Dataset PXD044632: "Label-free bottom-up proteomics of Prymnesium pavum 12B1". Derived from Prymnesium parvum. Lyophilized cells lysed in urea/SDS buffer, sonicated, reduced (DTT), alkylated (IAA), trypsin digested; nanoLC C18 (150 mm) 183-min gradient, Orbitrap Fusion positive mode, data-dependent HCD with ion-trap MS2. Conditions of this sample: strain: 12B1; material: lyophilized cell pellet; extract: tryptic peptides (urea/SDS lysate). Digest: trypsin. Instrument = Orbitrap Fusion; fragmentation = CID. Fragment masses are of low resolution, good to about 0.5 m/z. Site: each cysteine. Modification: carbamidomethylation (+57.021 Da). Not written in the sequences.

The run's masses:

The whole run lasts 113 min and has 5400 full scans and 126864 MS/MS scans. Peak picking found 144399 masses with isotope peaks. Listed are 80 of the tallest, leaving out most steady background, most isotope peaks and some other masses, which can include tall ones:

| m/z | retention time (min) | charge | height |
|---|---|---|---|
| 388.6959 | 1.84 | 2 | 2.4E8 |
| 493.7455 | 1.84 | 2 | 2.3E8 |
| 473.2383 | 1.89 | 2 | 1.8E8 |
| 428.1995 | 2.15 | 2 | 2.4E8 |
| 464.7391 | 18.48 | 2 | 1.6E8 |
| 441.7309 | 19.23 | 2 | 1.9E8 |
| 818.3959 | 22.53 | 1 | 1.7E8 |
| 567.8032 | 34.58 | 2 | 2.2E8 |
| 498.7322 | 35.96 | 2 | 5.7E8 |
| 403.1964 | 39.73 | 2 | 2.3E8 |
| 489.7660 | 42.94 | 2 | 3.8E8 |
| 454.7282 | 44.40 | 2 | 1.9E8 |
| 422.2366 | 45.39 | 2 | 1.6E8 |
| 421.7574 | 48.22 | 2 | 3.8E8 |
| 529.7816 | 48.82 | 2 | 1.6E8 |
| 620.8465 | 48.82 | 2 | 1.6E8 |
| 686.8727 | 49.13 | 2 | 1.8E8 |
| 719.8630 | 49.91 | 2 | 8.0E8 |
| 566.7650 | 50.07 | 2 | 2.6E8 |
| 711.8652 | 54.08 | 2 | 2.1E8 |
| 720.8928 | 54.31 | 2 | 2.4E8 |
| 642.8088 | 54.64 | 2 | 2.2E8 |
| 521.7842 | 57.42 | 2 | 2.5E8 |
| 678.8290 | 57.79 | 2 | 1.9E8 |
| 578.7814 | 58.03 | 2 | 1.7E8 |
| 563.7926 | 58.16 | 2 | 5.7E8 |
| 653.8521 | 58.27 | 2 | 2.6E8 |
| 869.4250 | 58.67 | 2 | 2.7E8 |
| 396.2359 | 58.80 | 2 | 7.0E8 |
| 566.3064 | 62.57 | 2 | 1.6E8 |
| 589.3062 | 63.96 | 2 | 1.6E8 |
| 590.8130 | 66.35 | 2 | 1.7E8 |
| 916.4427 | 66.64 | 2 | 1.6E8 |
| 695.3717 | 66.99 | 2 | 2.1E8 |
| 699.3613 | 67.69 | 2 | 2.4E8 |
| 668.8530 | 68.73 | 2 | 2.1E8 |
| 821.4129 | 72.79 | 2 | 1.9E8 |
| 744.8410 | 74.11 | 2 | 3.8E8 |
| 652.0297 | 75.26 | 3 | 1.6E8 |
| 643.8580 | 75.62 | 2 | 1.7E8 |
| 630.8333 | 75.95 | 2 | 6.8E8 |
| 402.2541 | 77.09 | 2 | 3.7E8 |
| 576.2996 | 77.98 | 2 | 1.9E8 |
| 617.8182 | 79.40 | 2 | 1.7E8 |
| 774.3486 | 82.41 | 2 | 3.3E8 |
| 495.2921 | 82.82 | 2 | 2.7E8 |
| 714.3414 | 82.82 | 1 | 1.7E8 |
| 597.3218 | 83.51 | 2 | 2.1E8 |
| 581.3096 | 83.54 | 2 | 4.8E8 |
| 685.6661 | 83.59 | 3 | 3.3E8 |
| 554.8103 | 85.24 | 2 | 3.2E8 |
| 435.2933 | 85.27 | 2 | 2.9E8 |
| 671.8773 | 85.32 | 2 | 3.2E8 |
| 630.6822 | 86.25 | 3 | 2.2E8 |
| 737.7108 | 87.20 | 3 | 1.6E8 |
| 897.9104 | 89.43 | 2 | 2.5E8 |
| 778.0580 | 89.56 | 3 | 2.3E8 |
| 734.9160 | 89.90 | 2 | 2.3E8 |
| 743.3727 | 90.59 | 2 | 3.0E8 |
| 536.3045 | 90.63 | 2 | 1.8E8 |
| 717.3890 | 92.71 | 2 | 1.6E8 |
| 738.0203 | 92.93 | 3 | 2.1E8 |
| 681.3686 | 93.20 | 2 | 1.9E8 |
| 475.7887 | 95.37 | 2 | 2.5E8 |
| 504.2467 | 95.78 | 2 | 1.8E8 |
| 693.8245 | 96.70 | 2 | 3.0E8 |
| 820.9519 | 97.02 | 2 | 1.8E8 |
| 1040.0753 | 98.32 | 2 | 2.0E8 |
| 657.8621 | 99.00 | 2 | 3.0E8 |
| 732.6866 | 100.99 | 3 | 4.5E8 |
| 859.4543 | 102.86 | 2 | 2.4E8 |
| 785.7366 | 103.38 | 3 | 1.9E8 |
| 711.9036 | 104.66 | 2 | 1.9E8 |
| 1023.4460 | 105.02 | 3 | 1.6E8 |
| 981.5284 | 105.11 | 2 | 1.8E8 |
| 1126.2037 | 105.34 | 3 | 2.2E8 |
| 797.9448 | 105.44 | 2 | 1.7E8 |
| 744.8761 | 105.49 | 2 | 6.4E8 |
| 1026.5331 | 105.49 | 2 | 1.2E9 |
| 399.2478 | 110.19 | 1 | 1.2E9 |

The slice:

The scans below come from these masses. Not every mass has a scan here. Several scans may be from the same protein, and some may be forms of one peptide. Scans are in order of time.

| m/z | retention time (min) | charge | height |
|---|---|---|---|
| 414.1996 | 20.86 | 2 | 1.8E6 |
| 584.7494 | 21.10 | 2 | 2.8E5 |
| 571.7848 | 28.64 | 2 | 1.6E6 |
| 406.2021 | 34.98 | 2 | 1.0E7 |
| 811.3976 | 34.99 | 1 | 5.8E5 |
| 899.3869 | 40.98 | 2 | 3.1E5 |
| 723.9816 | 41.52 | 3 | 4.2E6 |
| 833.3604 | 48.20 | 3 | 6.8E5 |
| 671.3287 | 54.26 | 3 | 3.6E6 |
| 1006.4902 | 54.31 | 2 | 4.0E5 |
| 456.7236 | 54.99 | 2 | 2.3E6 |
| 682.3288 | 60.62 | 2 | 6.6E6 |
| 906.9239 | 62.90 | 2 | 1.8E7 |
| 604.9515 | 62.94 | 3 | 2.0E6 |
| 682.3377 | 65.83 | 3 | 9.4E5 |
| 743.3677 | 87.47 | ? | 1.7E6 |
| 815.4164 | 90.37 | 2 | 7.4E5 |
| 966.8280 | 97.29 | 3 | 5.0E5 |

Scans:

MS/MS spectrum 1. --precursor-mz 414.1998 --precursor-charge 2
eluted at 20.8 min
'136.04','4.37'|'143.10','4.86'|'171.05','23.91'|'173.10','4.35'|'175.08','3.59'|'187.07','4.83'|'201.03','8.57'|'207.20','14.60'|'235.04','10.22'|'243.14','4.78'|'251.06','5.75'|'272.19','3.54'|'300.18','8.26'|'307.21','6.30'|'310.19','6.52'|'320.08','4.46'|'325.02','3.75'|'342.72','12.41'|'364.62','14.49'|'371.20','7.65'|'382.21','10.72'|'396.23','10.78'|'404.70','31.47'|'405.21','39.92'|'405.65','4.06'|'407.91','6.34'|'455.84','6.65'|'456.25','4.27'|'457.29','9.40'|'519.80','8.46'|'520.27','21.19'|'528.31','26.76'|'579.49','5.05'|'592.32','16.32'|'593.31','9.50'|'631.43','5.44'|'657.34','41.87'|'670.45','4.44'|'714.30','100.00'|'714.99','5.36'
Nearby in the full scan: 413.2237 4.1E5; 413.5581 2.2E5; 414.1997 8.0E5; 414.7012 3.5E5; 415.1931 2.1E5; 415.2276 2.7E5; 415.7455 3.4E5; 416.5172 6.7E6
Matched peaks:
310.19	y2
457.29	y3
528.31	y4
657.34	y5
714.30	y6
171.05	b2
300.18	b3
371.20	b4
143.10	a2
272.19	a3
405.21	precursor-H2O^2
136.04	Imm-Y
Likeliest peptide: IGEAM(ox)YK (confidence 0.99)
Source protein: Uncharacterized protein (AB1Y20_008912, A0AB34K312)

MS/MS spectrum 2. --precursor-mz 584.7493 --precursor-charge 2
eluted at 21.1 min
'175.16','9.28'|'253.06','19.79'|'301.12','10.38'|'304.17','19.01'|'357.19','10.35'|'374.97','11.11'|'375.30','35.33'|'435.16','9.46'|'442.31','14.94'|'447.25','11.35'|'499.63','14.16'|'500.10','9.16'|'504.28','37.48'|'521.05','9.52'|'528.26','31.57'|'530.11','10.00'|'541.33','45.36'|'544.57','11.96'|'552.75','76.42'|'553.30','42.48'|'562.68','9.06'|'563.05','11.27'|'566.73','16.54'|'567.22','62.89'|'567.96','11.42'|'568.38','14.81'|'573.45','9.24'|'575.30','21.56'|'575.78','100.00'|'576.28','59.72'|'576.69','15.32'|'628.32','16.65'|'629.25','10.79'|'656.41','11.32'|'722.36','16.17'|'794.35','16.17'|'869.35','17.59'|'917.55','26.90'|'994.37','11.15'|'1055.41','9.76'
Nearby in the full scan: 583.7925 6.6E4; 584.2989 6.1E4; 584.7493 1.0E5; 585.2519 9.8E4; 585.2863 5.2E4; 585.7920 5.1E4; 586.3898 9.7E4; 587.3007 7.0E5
Matched peaks:
175.16	y1
304.17	y2
375.30	y3
504.28	y4
575.30	y5
722.36	y6
869.35	y7
435.16	y7^2
1055.41	y9
528.26	y9^2
447.25	b4
794.35	b7
994.37	b9
357.19	y3-H2O
575.78	precursor-H2O^2
Likeliest peptide: IGEM(ox)M(ox)AEAER (confidence 0.99)
Source protein: indole-3-glycerol-phosphate synthase (AB1Y20_003223, A0AB34JD35)

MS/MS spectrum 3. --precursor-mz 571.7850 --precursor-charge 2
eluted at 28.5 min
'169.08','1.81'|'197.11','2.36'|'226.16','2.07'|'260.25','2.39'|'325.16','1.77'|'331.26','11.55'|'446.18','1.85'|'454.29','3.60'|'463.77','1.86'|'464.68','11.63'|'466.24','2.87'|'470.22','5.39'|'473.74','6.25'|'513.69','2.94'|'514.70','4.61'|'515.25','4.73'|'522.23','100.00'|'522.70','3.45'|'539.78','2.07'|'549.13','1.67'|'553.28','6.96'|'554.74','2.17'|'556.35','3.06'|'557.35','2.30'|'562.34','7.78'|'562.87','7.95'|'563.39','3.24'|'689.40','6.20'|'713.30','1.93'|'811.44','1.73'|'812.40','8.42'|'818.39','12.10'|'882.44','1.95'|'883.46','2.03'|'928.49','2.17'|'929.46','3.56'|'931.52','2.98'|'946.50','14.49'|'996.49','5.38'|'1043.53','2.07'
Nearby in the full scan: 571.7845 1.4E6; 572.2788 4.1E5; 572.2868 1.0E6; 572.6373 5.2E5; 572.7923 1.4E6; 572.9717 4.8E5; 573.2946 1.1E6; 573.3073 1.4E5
Matched peaks:
260.25	y2
331.26	y3
689.40	y6
818.39	y7
946.50	y8
473.74	y8^2
1043.53	y9
522.23	y9^2
197.11	b2
454.29	b4
812.40	b7
883.46	b8
996.49	b9
556.35	y5-H2O
928.49	y8-H2O
929.46	y8-NH3
464.68	y8-H2O^2
562.87	precursor-H2O^2
Likeliest peptide: VPQEDQDAIK (confidence 0.99)
Source protein: Uncharacterized protein (AB1Y20_008912, A0AB34K312)

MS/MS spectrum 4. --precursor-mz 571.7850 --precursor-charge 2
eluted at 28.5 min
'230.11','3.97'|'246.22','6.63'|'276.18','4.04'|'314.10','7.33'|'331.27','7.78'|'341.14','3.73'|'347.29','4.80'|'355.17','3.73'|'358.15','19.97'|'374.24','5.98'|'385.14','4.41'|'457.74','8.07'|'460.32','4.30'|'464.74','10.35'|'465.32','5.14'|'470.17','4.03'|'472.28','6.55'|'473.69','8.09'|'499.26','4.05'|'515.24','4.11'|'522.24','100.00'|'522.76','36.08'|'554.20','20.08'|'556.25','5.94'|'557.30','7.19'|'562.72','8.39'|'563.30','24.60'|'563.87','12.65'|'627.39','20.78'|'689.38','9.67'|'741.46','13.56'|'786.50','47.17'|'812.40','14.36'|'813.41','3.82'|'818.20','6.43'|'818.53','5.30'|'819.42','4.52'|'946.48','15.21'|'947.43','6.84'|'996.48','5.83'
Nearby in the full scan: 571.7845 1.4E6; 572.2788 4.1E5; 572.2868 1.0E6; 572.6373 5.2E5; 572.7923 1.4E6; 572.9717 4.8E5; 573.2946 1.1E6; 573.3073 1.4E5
The same precursor as scan 3 and at about the same time. Shared peaks include scan 3's b7, b9, y3, y6, y7, y8, y8^2 and y9^2.
Matched peaks:
331.27	y3
689.38	y6
818.53	y7
946.48	y8
473.69	y8^2
522.24	y9^2
812.40	b7
996.48	b9
556.25	y5-H2O
557.30	y5-NH3
464.74	y8-H2O^2
562.72	precursor-H2O^2
813.41	b7+i
947.43	y8+i
Likeliest peptide: VPQEDQDAIK (confidence 0.99)
Source protein: Uncharacterized protein (AB1Y20_008912, A0AB34K312)

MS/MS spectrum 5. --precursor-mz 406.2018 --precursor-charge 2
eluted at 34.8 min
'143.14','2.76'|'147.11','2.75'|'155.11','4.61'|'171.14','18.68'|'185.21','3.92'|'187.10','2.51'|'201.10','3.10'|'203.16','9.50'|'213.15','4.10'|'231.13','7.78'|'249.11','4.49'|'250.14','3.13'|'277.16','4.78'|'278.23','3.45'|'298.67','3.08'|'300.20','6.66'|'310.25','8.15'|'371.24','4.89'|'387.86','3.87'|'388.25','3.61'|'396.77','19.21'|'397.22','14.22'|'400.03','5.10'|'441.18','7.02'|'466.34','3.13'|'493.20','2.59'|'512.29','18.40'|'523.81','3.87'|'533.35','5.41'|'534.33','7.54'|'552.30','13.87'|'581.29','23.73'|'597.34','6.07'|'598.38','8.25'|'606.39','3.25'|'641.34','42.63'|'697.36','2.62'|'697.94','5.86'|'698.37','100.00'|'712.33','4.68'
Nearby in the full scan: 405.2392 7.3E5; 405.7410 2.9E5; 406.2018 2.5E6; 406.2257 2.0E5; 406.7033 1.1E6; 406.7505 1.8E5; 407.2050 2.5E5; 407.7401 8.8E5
Against scan 1, the neutral mass is about 16.00 Da lighter. Shared peaks include scan 1's b2, b3, b4 and y2. Moved by the same mass: that scan's y3 to 441.18, y4 to 512.29, y5 to 641.34, y6 to 698.37.
Matched peaks:
147.11	y1
310.25	y2
441.18	y3
512.29	y4
641.34	y5
698.37	y6
171.14	b2
300.20	b3
371.24	b4
143.14	a2
397.22	precursor-H2O^2
Likeliest peptide: IGEAMYK (confidence 0.99)
Source protein: Uncharacterized protein (AB1Y20_008912, A0AB34K312)

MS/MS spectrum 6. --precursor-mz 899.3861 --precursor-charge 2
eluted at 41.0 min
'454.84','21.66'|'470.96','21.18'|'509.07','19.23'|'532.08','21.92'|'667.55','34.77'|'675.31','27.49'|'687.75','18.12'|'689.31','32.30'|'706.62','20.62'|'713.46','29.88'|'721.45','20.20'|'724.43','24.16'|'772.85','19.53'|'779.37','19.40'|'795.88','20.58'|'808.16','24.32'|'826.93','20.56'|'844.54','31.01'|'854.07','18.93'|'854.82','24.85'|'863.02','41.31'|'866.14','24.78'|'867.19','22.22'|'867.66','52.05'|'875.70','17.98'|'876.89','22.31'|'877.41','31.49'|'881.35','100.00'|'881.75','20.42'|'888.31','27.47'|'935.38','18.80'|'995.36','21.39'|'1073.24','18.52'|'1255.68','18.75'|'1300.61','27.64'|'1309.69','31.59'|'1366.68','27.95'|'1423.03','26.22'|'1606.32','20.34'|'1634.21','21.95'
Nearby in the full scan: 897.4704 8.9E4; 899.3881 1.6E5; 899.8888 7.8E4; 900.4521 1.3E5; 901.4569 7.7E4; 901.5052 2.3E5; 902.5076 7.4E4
Matched peaks:
667.55	y5
867.66	y7
995.36	y8
1309.69	y11
1366.68	y12
675.31	b7
779.37	y6-NH3
Likeliest peptide: NTDTGGEQQAEYEEVK (confidence 0.90)
Source protein: Uncharacterized protein (AB1Y20_008912, A0AB34K312)

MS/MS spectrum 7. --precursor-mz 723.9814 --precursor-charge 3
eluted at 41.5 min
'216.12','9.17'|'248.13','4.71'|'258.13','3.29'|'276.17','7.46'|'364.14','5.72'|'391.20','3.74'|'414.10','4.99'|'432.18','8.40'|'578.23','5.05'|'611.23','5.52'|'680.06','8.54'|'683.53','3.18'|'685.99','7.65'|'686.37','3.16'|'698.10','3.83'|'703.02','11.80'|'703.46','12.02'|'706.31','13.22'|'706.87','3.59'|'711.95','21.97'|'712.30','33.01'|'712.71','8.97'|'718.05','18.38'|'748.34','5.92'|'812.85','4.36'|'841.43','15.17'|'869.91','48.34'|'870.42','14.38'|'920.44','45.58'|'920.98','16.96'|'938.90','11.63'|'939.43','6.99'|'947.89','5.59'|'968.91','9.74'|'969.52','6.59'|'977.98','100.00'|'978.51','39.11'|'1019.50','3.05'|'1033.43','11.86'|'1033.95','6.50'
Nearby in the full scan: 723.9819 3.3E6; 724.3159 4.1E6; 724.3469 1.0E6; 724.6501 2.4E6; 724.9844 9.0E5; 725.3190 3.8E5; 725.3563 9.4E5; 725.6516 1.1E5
Matched peaks:
276.17	y2
391.20	y3
748.34	y12^2
812.85	y13^2
841.43	y14^2
869.91	y15^2
920.44	y16^2
977.98	y17^2
216.12	b2
432.18	b4
712.30	b13^2
947.89	b17^2
258.13	y2-H2O
968.91	y17-H2O^2
1019.50	y18-H2O^2
703.46	b13-H2O^2
938.90	b17-H2O^2
718.05	precursor-H2O^3
Likeliest peptide: NTDTGGEQQAEYEEVKDEK (confidence 0.90)
Source protein: Uncharacterized protein (AB1Y20_008912, A0AB34K312)

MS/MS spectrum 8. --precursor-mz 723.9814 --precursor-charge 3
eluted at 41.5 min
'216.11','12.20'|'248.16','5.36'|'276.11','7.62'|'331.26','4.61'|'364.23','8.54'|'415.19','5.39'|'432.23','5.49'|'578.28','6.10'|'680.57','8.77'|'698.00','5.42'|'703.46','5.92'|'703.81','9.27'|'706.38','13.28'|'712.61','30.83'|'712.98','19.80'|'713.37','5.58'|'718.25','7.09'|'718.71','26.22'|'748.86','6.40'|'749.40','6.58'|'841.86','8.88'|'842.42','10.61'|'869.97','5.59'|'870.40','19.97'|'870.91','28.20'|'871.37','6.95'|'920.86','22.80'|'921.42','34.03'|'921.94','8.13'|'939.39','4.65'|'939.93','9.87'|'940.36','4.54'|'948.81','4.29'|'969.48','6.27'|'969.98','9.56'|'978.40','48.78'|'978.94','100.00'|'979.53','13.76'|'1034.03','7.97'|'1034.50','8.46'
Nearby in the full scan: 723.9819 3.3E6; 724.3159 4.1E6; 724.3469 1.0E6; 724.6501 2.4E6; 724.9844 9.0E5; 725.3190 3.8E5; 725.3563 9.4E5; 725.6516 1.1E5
The same precursor as scan 7 and at about the same time. The peaks in common include scan 7's b2, b4, b13^2, y2, y14^2, y15^2, y16^2 and y17^2.
Matched peaks:
276.11	y2
841.86	y14^2
869.97	y15^2
920.86	y16^2
978.40	y17^2
216.11	b2
331.26	b3
432.23	b4
712.61	b13^2
415.19	b4-NH3
703.46	b13-H2O^2
718.25	precursor-H2O^3
Likeliest peptide: NTDTGGEQQAEYEEVKDEK (confidence 0.90)
Source protein: Uncharacterized protein (AB1Y20_008912, A0AB34K312)

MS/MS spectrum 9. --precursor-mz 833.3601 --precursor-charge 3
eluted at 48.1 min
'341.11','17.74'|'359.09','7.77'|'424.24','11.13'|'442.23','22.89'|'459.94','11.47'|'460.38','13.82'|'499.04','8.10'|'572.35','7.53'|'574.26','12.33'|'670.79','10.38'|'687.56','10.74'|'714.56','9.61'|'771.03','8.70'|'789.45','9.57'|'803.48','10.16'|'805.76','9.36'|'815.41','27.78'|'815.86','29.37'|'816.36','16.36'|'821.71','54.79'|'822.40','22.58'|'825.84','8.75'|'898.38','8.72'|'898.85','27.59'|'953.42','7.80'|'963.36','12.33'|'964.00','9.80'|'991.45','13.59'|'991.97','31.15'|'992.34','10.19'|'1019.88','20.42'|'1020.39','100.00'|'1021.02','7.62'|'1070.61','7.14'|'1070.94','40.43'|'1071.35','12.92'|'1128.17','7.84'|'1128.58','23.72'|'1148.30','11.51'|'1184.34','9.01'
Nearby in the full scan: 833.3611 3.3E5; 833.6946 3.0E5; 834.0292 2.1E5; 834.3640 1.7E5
Matched peaks:
670.79	y11^2
898.85	y15^2
963.36	y16^2
991.45	y17^2
1020.39	y18^2
1070.94	y19^2
1128.17	y20^2
359.09	b3
574.26	b6
1148.30	b20^2
341.11	b3-H2O
442.23	b4-H2O
Likeliest peptide: (fo)-NTDTGGEQQAEYEEVKDEKDGK (confidence 0.40)
Source protein: Uncharacterized protein (AB1Y20_008912, A0AB34K312), if the peptide is right

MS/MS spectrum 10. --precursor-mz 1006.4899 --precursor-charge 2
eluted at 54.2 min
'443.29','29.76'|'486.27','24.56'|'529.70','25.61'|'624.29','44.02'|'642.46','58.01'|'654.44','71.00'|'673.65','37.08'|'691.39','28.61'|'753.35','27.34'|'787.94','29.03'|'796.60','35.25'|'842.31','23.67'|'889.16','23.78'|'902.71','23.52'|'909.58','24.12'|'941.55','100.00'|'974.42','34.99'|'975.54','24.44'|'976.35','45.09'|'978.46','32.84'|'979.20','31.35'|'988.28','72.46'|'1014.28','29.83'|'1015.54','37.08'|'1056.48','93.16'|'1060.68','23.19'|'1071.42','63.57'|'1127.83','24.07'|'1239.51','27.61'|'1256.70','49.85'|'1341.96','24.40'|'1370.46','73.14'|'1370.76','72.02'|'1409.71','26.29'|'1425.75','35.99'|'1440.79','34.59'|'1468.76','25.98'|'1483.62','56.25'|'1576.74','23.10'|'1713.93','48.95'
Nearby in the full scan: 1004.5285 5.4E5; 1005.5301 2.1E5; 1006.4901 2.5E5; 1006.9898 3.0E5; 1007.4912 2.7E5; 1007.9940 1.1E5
Matched peaks:
654.44	y5
753.35	y6
941.55	y8
1056.48	y9
1127.83	y10
1256.70	y11
1370.46	y12
1483.62	y13
1713.93	y15
642.46	b6
1071.42	b10
1239.51	y11-NH3
Likeliest peptide: AKVETLNEADSTVYNTEK (confidence 0.99)
Source protein: Uncharacterized protein (AB1Y20_008912, A0AB34K312)

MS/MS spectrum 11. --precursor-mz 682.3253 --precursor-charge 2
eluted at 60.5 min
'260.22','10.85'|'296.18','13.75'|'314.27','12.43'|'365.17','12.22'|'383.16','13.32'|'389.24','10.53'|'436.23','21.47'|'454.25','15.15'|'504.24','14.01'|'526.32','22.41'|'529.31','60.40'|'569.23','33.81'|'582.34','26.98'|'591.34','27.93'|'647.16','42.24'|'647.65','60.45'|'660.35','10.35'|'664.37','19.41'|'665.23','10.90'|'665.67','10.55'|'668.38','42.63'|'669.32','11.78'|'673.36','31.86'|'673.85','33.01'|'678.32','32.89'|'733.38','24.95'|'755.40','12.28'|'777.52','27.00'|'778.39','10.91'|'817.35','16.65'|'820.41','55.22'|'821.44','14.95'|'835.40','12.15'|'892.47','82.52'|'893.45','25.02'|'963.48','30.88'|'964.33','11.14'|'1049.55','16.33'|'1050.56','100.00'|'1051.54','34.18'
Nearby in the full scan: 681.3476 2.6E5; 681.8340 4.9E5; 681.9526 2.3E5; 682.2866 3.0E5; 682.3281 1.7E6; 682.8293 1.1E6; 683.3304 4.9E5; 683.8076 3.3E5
Matched peaks:
260.22	y2
389.24	y3
504.24	y4
591.34	y5
678.32	y6
777.52	y7
892.47	y8
963.48	y9
1050.56	y10
582.34	y11^2
314.27	b3
660.35	y6-H2O
296.18	b3-H2O
383.16	b4-H2O
454.25	b5-H2O
668.38	b7-H2O
755.40	b8-H2O
673.36	precursor-H2O^2
669.32	b7-H2O+i
778.39	y7+i
893.45	y8+i
964.33	y9+i
1051.54	y10+i
Likeliest peptide: EAISADVSSDELK (confidence 0.90)
Source protein: Uncharacterized protein (AB1Y20_008912, A0AB34K312)

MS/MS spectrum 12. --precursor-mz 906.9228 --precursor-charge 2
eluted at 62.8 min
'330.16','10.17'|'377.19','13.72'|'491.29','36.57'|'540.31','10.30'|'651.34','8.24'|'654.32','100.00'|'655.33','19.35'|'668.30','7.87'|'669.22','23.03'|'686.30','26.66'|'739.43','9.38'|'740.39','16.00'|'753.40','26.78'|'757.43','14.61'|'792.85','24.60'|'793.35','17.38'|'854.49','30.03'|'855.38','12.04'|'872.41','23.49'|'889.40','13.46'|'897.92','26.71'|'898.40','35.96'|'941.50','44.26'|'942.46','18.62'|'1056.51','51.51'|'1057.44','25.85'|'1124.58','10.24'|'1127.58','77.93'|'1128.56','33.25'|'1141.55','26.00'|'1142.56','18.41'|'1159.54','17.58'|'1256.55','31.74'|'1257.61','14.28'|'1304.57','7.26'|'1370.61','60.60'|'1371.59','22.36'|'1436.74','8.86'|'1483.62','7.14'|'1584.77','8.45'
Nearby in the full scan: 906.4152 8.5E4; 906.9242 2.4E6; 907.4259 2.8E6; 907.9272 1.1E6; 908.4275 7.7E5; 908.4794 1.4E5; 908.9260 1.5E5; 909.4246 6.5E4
Relative to scan 10, the neutral mass is about 199.13 Da lighter. Shared peaks include that scan's y5, y6, y8, y9, y10, y11, y12 and y13. Shifted by that mass: that scan's b10 to 872.41 (b8 here).
Matched peaks:
377.19	y3
491.29	y4
654.32	y5
753.40	y6
854.49	y7
941.50	y8
1056.51	y9
1127.58	y10
1256.55	y11
1370.61	y12
1483.62	y13
1584.77	y14
792.85	y14^2
330.16	b3
686.30	b6
757.43	b7
872.41	b8
1159.54	b11
1436.74	b13
540.31	b5-NH3
668.30	b6-H2O
669.22	b6-NH3
739.43	b7-H2O
740.39	b7-NH3
1141.55	b11-H2O
1304.57	b12-H2O
898.40	precursor-H2O^2
655.33	y5+i
1057.44	y9+i
1128.56	y10+i
1257.61	y11+i
1371.59	y12+i
Likeliest peptide: VETLNEADSTVYNTEK (confidence 0.99)
Source protein: Uncharacterized protein (AB1Y20_008912, A0AB34K312)

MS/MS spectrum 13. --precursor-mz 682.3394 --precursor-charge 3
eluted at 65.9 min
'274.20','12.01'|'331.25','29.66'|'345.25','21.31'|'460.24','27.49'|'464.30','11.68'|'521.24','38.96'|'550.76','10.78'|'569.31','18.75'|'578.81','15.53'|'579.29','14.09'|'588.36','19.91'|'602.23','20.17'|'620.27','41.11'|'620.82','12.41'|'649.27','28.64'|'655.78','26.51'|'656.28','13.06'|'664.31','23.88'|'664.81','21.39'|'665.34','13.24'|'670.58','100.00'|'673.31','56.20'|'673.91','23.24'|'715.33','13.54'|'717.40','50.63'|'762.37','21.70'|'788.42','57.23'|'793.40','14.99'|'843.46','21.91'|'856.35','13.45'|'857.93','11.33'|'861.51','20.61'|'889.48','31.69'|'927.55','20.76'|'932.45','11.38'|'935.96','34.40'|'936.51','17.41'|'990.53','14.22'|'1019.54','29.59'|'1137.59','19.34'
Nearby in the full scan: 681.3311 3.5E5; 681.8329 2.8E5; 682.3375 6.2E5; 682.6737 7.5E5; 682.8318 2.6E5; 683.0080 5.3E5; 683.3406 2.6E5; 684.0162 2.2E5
Matched peaks:
274.20	y2
331.25	y3
460.24	y4
588.36	y5
717.40	y6
788.42	y7
889.48	y8
990.53	y9
856.35	b8
927.55	b9
464.30	b9^2
578.81	b11^2
664.81	b13^2
793.40	b15^2
857.93	b16^2
935.96	b18^2
550.76	y10-H2O^2
620.27	y17^3 or b12-H2O^2
Likeliest peptide: DALKEDALAQTTAEQEGVR (confidence 0.99)
Source protein: indole-3-glycerol-phosphate synthase (AB1Y20_003223, A0AB34JD35)

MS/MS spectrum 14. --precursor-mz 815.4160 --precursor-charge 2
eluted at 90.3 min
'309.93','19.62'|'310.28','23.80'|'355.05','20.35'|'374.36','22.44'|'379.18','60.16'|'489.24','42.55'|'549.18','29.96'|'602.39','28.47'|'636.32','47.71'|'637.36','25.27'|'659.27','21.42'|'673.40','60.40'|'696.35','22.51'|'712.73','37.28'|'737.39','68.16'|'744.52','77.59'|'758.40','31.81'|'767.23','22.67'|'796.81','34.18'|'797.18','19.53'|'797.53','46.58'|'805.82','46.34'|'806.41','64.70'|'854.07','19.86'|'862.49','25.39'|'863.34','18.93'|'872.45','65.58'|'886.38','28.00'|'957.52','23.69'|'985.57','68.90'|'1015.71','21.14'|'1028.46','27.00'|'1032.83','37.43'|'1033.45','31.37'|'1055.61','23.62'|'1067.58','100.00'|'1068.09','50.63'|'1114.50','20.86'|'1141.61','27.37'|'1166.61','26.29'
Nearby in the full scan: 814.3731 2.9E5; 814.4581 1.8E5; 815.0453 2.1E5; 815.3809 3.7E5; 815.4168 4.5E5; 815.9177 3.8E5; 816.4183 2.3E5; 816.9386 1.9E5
Matched peaks:
374.36	y4
489.24	y5
602.39	y6
673.40	y7
744.52	y8
872.45	y9
985.57	y10
1114.50	y11
758.40	b7
886.38	b8
957.52	b9
1028.46	b10
1141.61	b11
806.41	precursor-H2O^2
Likeliest peptide: VADETELQAALDAGVK (confidence 0.99)
Source protein: indole-3-glycerol-phosphate synthase (AB1Y20_003223, A0AB34JD35)

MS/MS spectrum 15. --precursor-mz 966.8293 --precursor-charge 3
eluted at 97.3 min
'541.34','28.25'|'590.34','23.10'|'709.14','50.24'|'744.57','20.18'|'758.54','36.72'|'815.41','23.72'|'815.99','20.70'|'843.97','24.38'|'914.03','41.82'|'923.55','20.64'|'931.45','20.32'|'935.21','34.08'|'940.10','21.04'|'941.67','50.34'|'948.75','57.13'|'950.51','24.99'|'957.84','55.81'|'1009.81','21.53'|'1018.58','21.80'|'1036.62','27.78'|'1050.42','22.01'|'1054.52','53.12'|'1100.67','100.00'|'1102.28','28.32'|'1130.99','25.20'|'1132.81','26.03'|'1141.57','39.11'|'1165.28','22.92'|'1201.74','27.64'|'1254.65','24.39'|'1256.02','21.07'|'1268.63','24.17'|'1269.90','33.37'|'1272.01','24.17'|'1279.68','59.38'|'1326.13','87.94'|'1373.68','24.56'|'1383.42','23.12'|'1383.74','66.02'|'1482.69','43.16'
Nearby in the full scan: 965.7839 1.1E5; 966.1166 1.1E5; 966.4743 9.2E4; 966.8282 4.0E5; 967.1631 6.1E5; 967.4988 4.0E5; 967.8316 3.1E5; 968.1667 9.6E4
Matched peaks:
941.67	y8
1054.52	y9
1141.57	y10
1269.90	y11
1383.74	y12
1482.69	y13
931.45	y16^2
1100.67	y19^2
1272.01	y22^2
1279.68	b11
709.14	b12^2
758.54	b13^2
815.41	b14^2
1268.63	b22^2
1326.13	b23^2
1036.62	y9-H2O
914.03	b16-H2O^2 or y24-H2O^3
Likeliest peptide: (ac)-VDVTNKPQIIEHVNQSLSQTVYDTK (confidence 0.99)
Source protein: WD repeat-containing protein 92 (AB1Y20_009939, A0AB34K6U4)

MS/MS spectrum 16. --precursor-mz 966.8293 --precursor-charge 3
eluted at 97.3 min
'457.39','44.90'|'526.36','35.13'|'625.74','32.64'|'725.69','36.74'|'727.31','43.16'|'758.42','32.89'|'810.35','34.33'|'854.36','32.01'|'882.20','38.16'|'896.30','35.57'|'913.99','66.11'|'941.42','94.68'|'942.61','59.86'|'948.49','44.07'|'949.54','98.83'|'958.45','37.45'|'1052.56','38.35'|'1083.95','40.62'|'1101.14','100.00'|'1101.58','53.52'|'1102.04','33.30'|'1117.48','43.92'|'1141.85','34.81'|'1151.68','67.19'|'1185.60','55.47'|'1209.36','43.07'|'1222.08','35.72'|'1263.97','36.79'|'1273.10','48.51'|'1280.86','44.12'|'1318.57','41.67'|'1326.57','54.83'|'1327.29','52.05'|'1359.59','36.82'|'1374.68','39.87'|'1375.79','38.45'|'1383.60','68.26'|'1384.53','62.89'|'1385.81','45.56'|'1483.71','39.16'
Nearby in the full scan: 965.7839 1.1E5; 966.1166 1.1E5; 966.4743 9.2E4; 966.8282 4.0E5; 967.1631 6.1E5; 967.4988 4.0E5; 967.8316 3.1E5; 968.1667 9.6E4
The same precursor as scan 15 and at about the same time. Shared peaks include scan 15's b13^2, b23^2, y8 and y12.
Matched peaks:
526.36	y4
854.36	y7
941.42	y8
1383.60	y12
810.35	y14^2
1222.08	y21^2
457.39	b4
758.42	b13^2
1326.57	b23^2
942.61	y8+i
1384.53	y12+i
Likeliest peptide: (ac)-VDVTNKPQIIEHVNQSLSQTVYDTK (confidence 0.90)
Source protein: WD repeat-containing protein 92 (AB1Y20_009939, A0AB34K6U4)

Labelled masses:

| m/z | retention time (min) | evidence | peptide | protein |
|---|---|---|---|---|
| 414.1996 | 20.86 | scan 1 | IGEAM(ox)YK | Uncharacterized protein (A0AB34K312) |
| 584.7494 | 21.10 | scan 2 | IGEM(ox)M(ox)AEAER | indole-3-glycerol-phosphate synthase (A0AB34JD35) |
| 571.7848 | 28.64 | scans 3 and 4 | VPQEDQDAIK | Uncharacterized protein (A0AB34K312) |
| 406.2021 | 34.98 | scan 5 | IGEAMYK | Uncharacterized protein (A0AB34K312) |
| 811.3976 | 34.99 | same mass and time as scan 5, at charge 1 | IGEAMYK | Uncharacterized protein (A0AB34K312) |
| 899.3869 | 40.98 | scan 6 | NTDTGGEQQAEYEEVK | Uncharacterized protein (A0AB34K312) |
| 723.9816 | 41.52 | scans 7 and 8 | NTDTGGEQQAEYEEVKDEK | Uncharacterized protein (A0AB34K312) |
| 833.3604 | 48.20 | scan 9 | (fo)-NTDTGGEQQAEYEEVKDEKDGK (only a guess) | Uncharacterized protein (A0AB34K312), if the peptide is right |
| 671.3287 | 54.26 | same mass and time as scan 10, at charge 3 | AKVETLNEADSTVYNTEK | Uncharacterized protein (A0AB34K312) |
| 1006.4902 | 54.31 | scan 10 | AKVETLNEADSTVYNTEK | Uncharacterized protein (A0AB34K312) |
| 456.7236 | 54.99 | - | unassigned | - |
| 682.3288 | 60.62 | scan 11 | EAISADVSSDELK | Uncharacterized protein (A0AB34K312) |
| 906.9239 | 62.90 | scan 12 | VETLNEADSTVYNTEK | Uncharacterized protein (A0AB34K312) |
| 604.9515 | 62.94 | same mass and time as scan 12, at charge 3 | VETLNEADSTVYNTEK | Uncharacterized protein (A0AB34K312) |
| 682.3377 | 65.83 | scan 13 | DALKEDALAQTTAEQEGVR | indole-3-glycerol-phosphate synthase (A0AB34JD35) |
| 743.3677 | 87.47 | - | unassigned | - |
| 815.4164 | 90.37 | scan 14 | VADETELQAALDAGVK | indole-3-glycerol-phosphate synthase (A0AB34JD35) |
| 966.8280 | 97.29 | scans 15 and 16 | (ac)-VDVTNKPQIIEHVNQSLSQTVYDTK | WD repeat-containing protein 92 (A0AB34K6U4) |

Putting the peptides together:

- Scans 1, 3, 4, 5, 6, 7, 8, 10, 11 and 12: 7 peptides of Uncharacterized protein (AB1Y20_008912, A0AB34K312). These scans cover residues 564-581, 590-599, 607-619 and 632-657 of its 664 residues. Scan 9 may belong here too.
- Scans 2, 13 and 14: 3 peptides of indole-3-glycerol-phosphate synthase (AB1Y20_003223, A0AB34JD35). These scans cover residues 173-191, 235-244 and 253-268 of its 369 residues.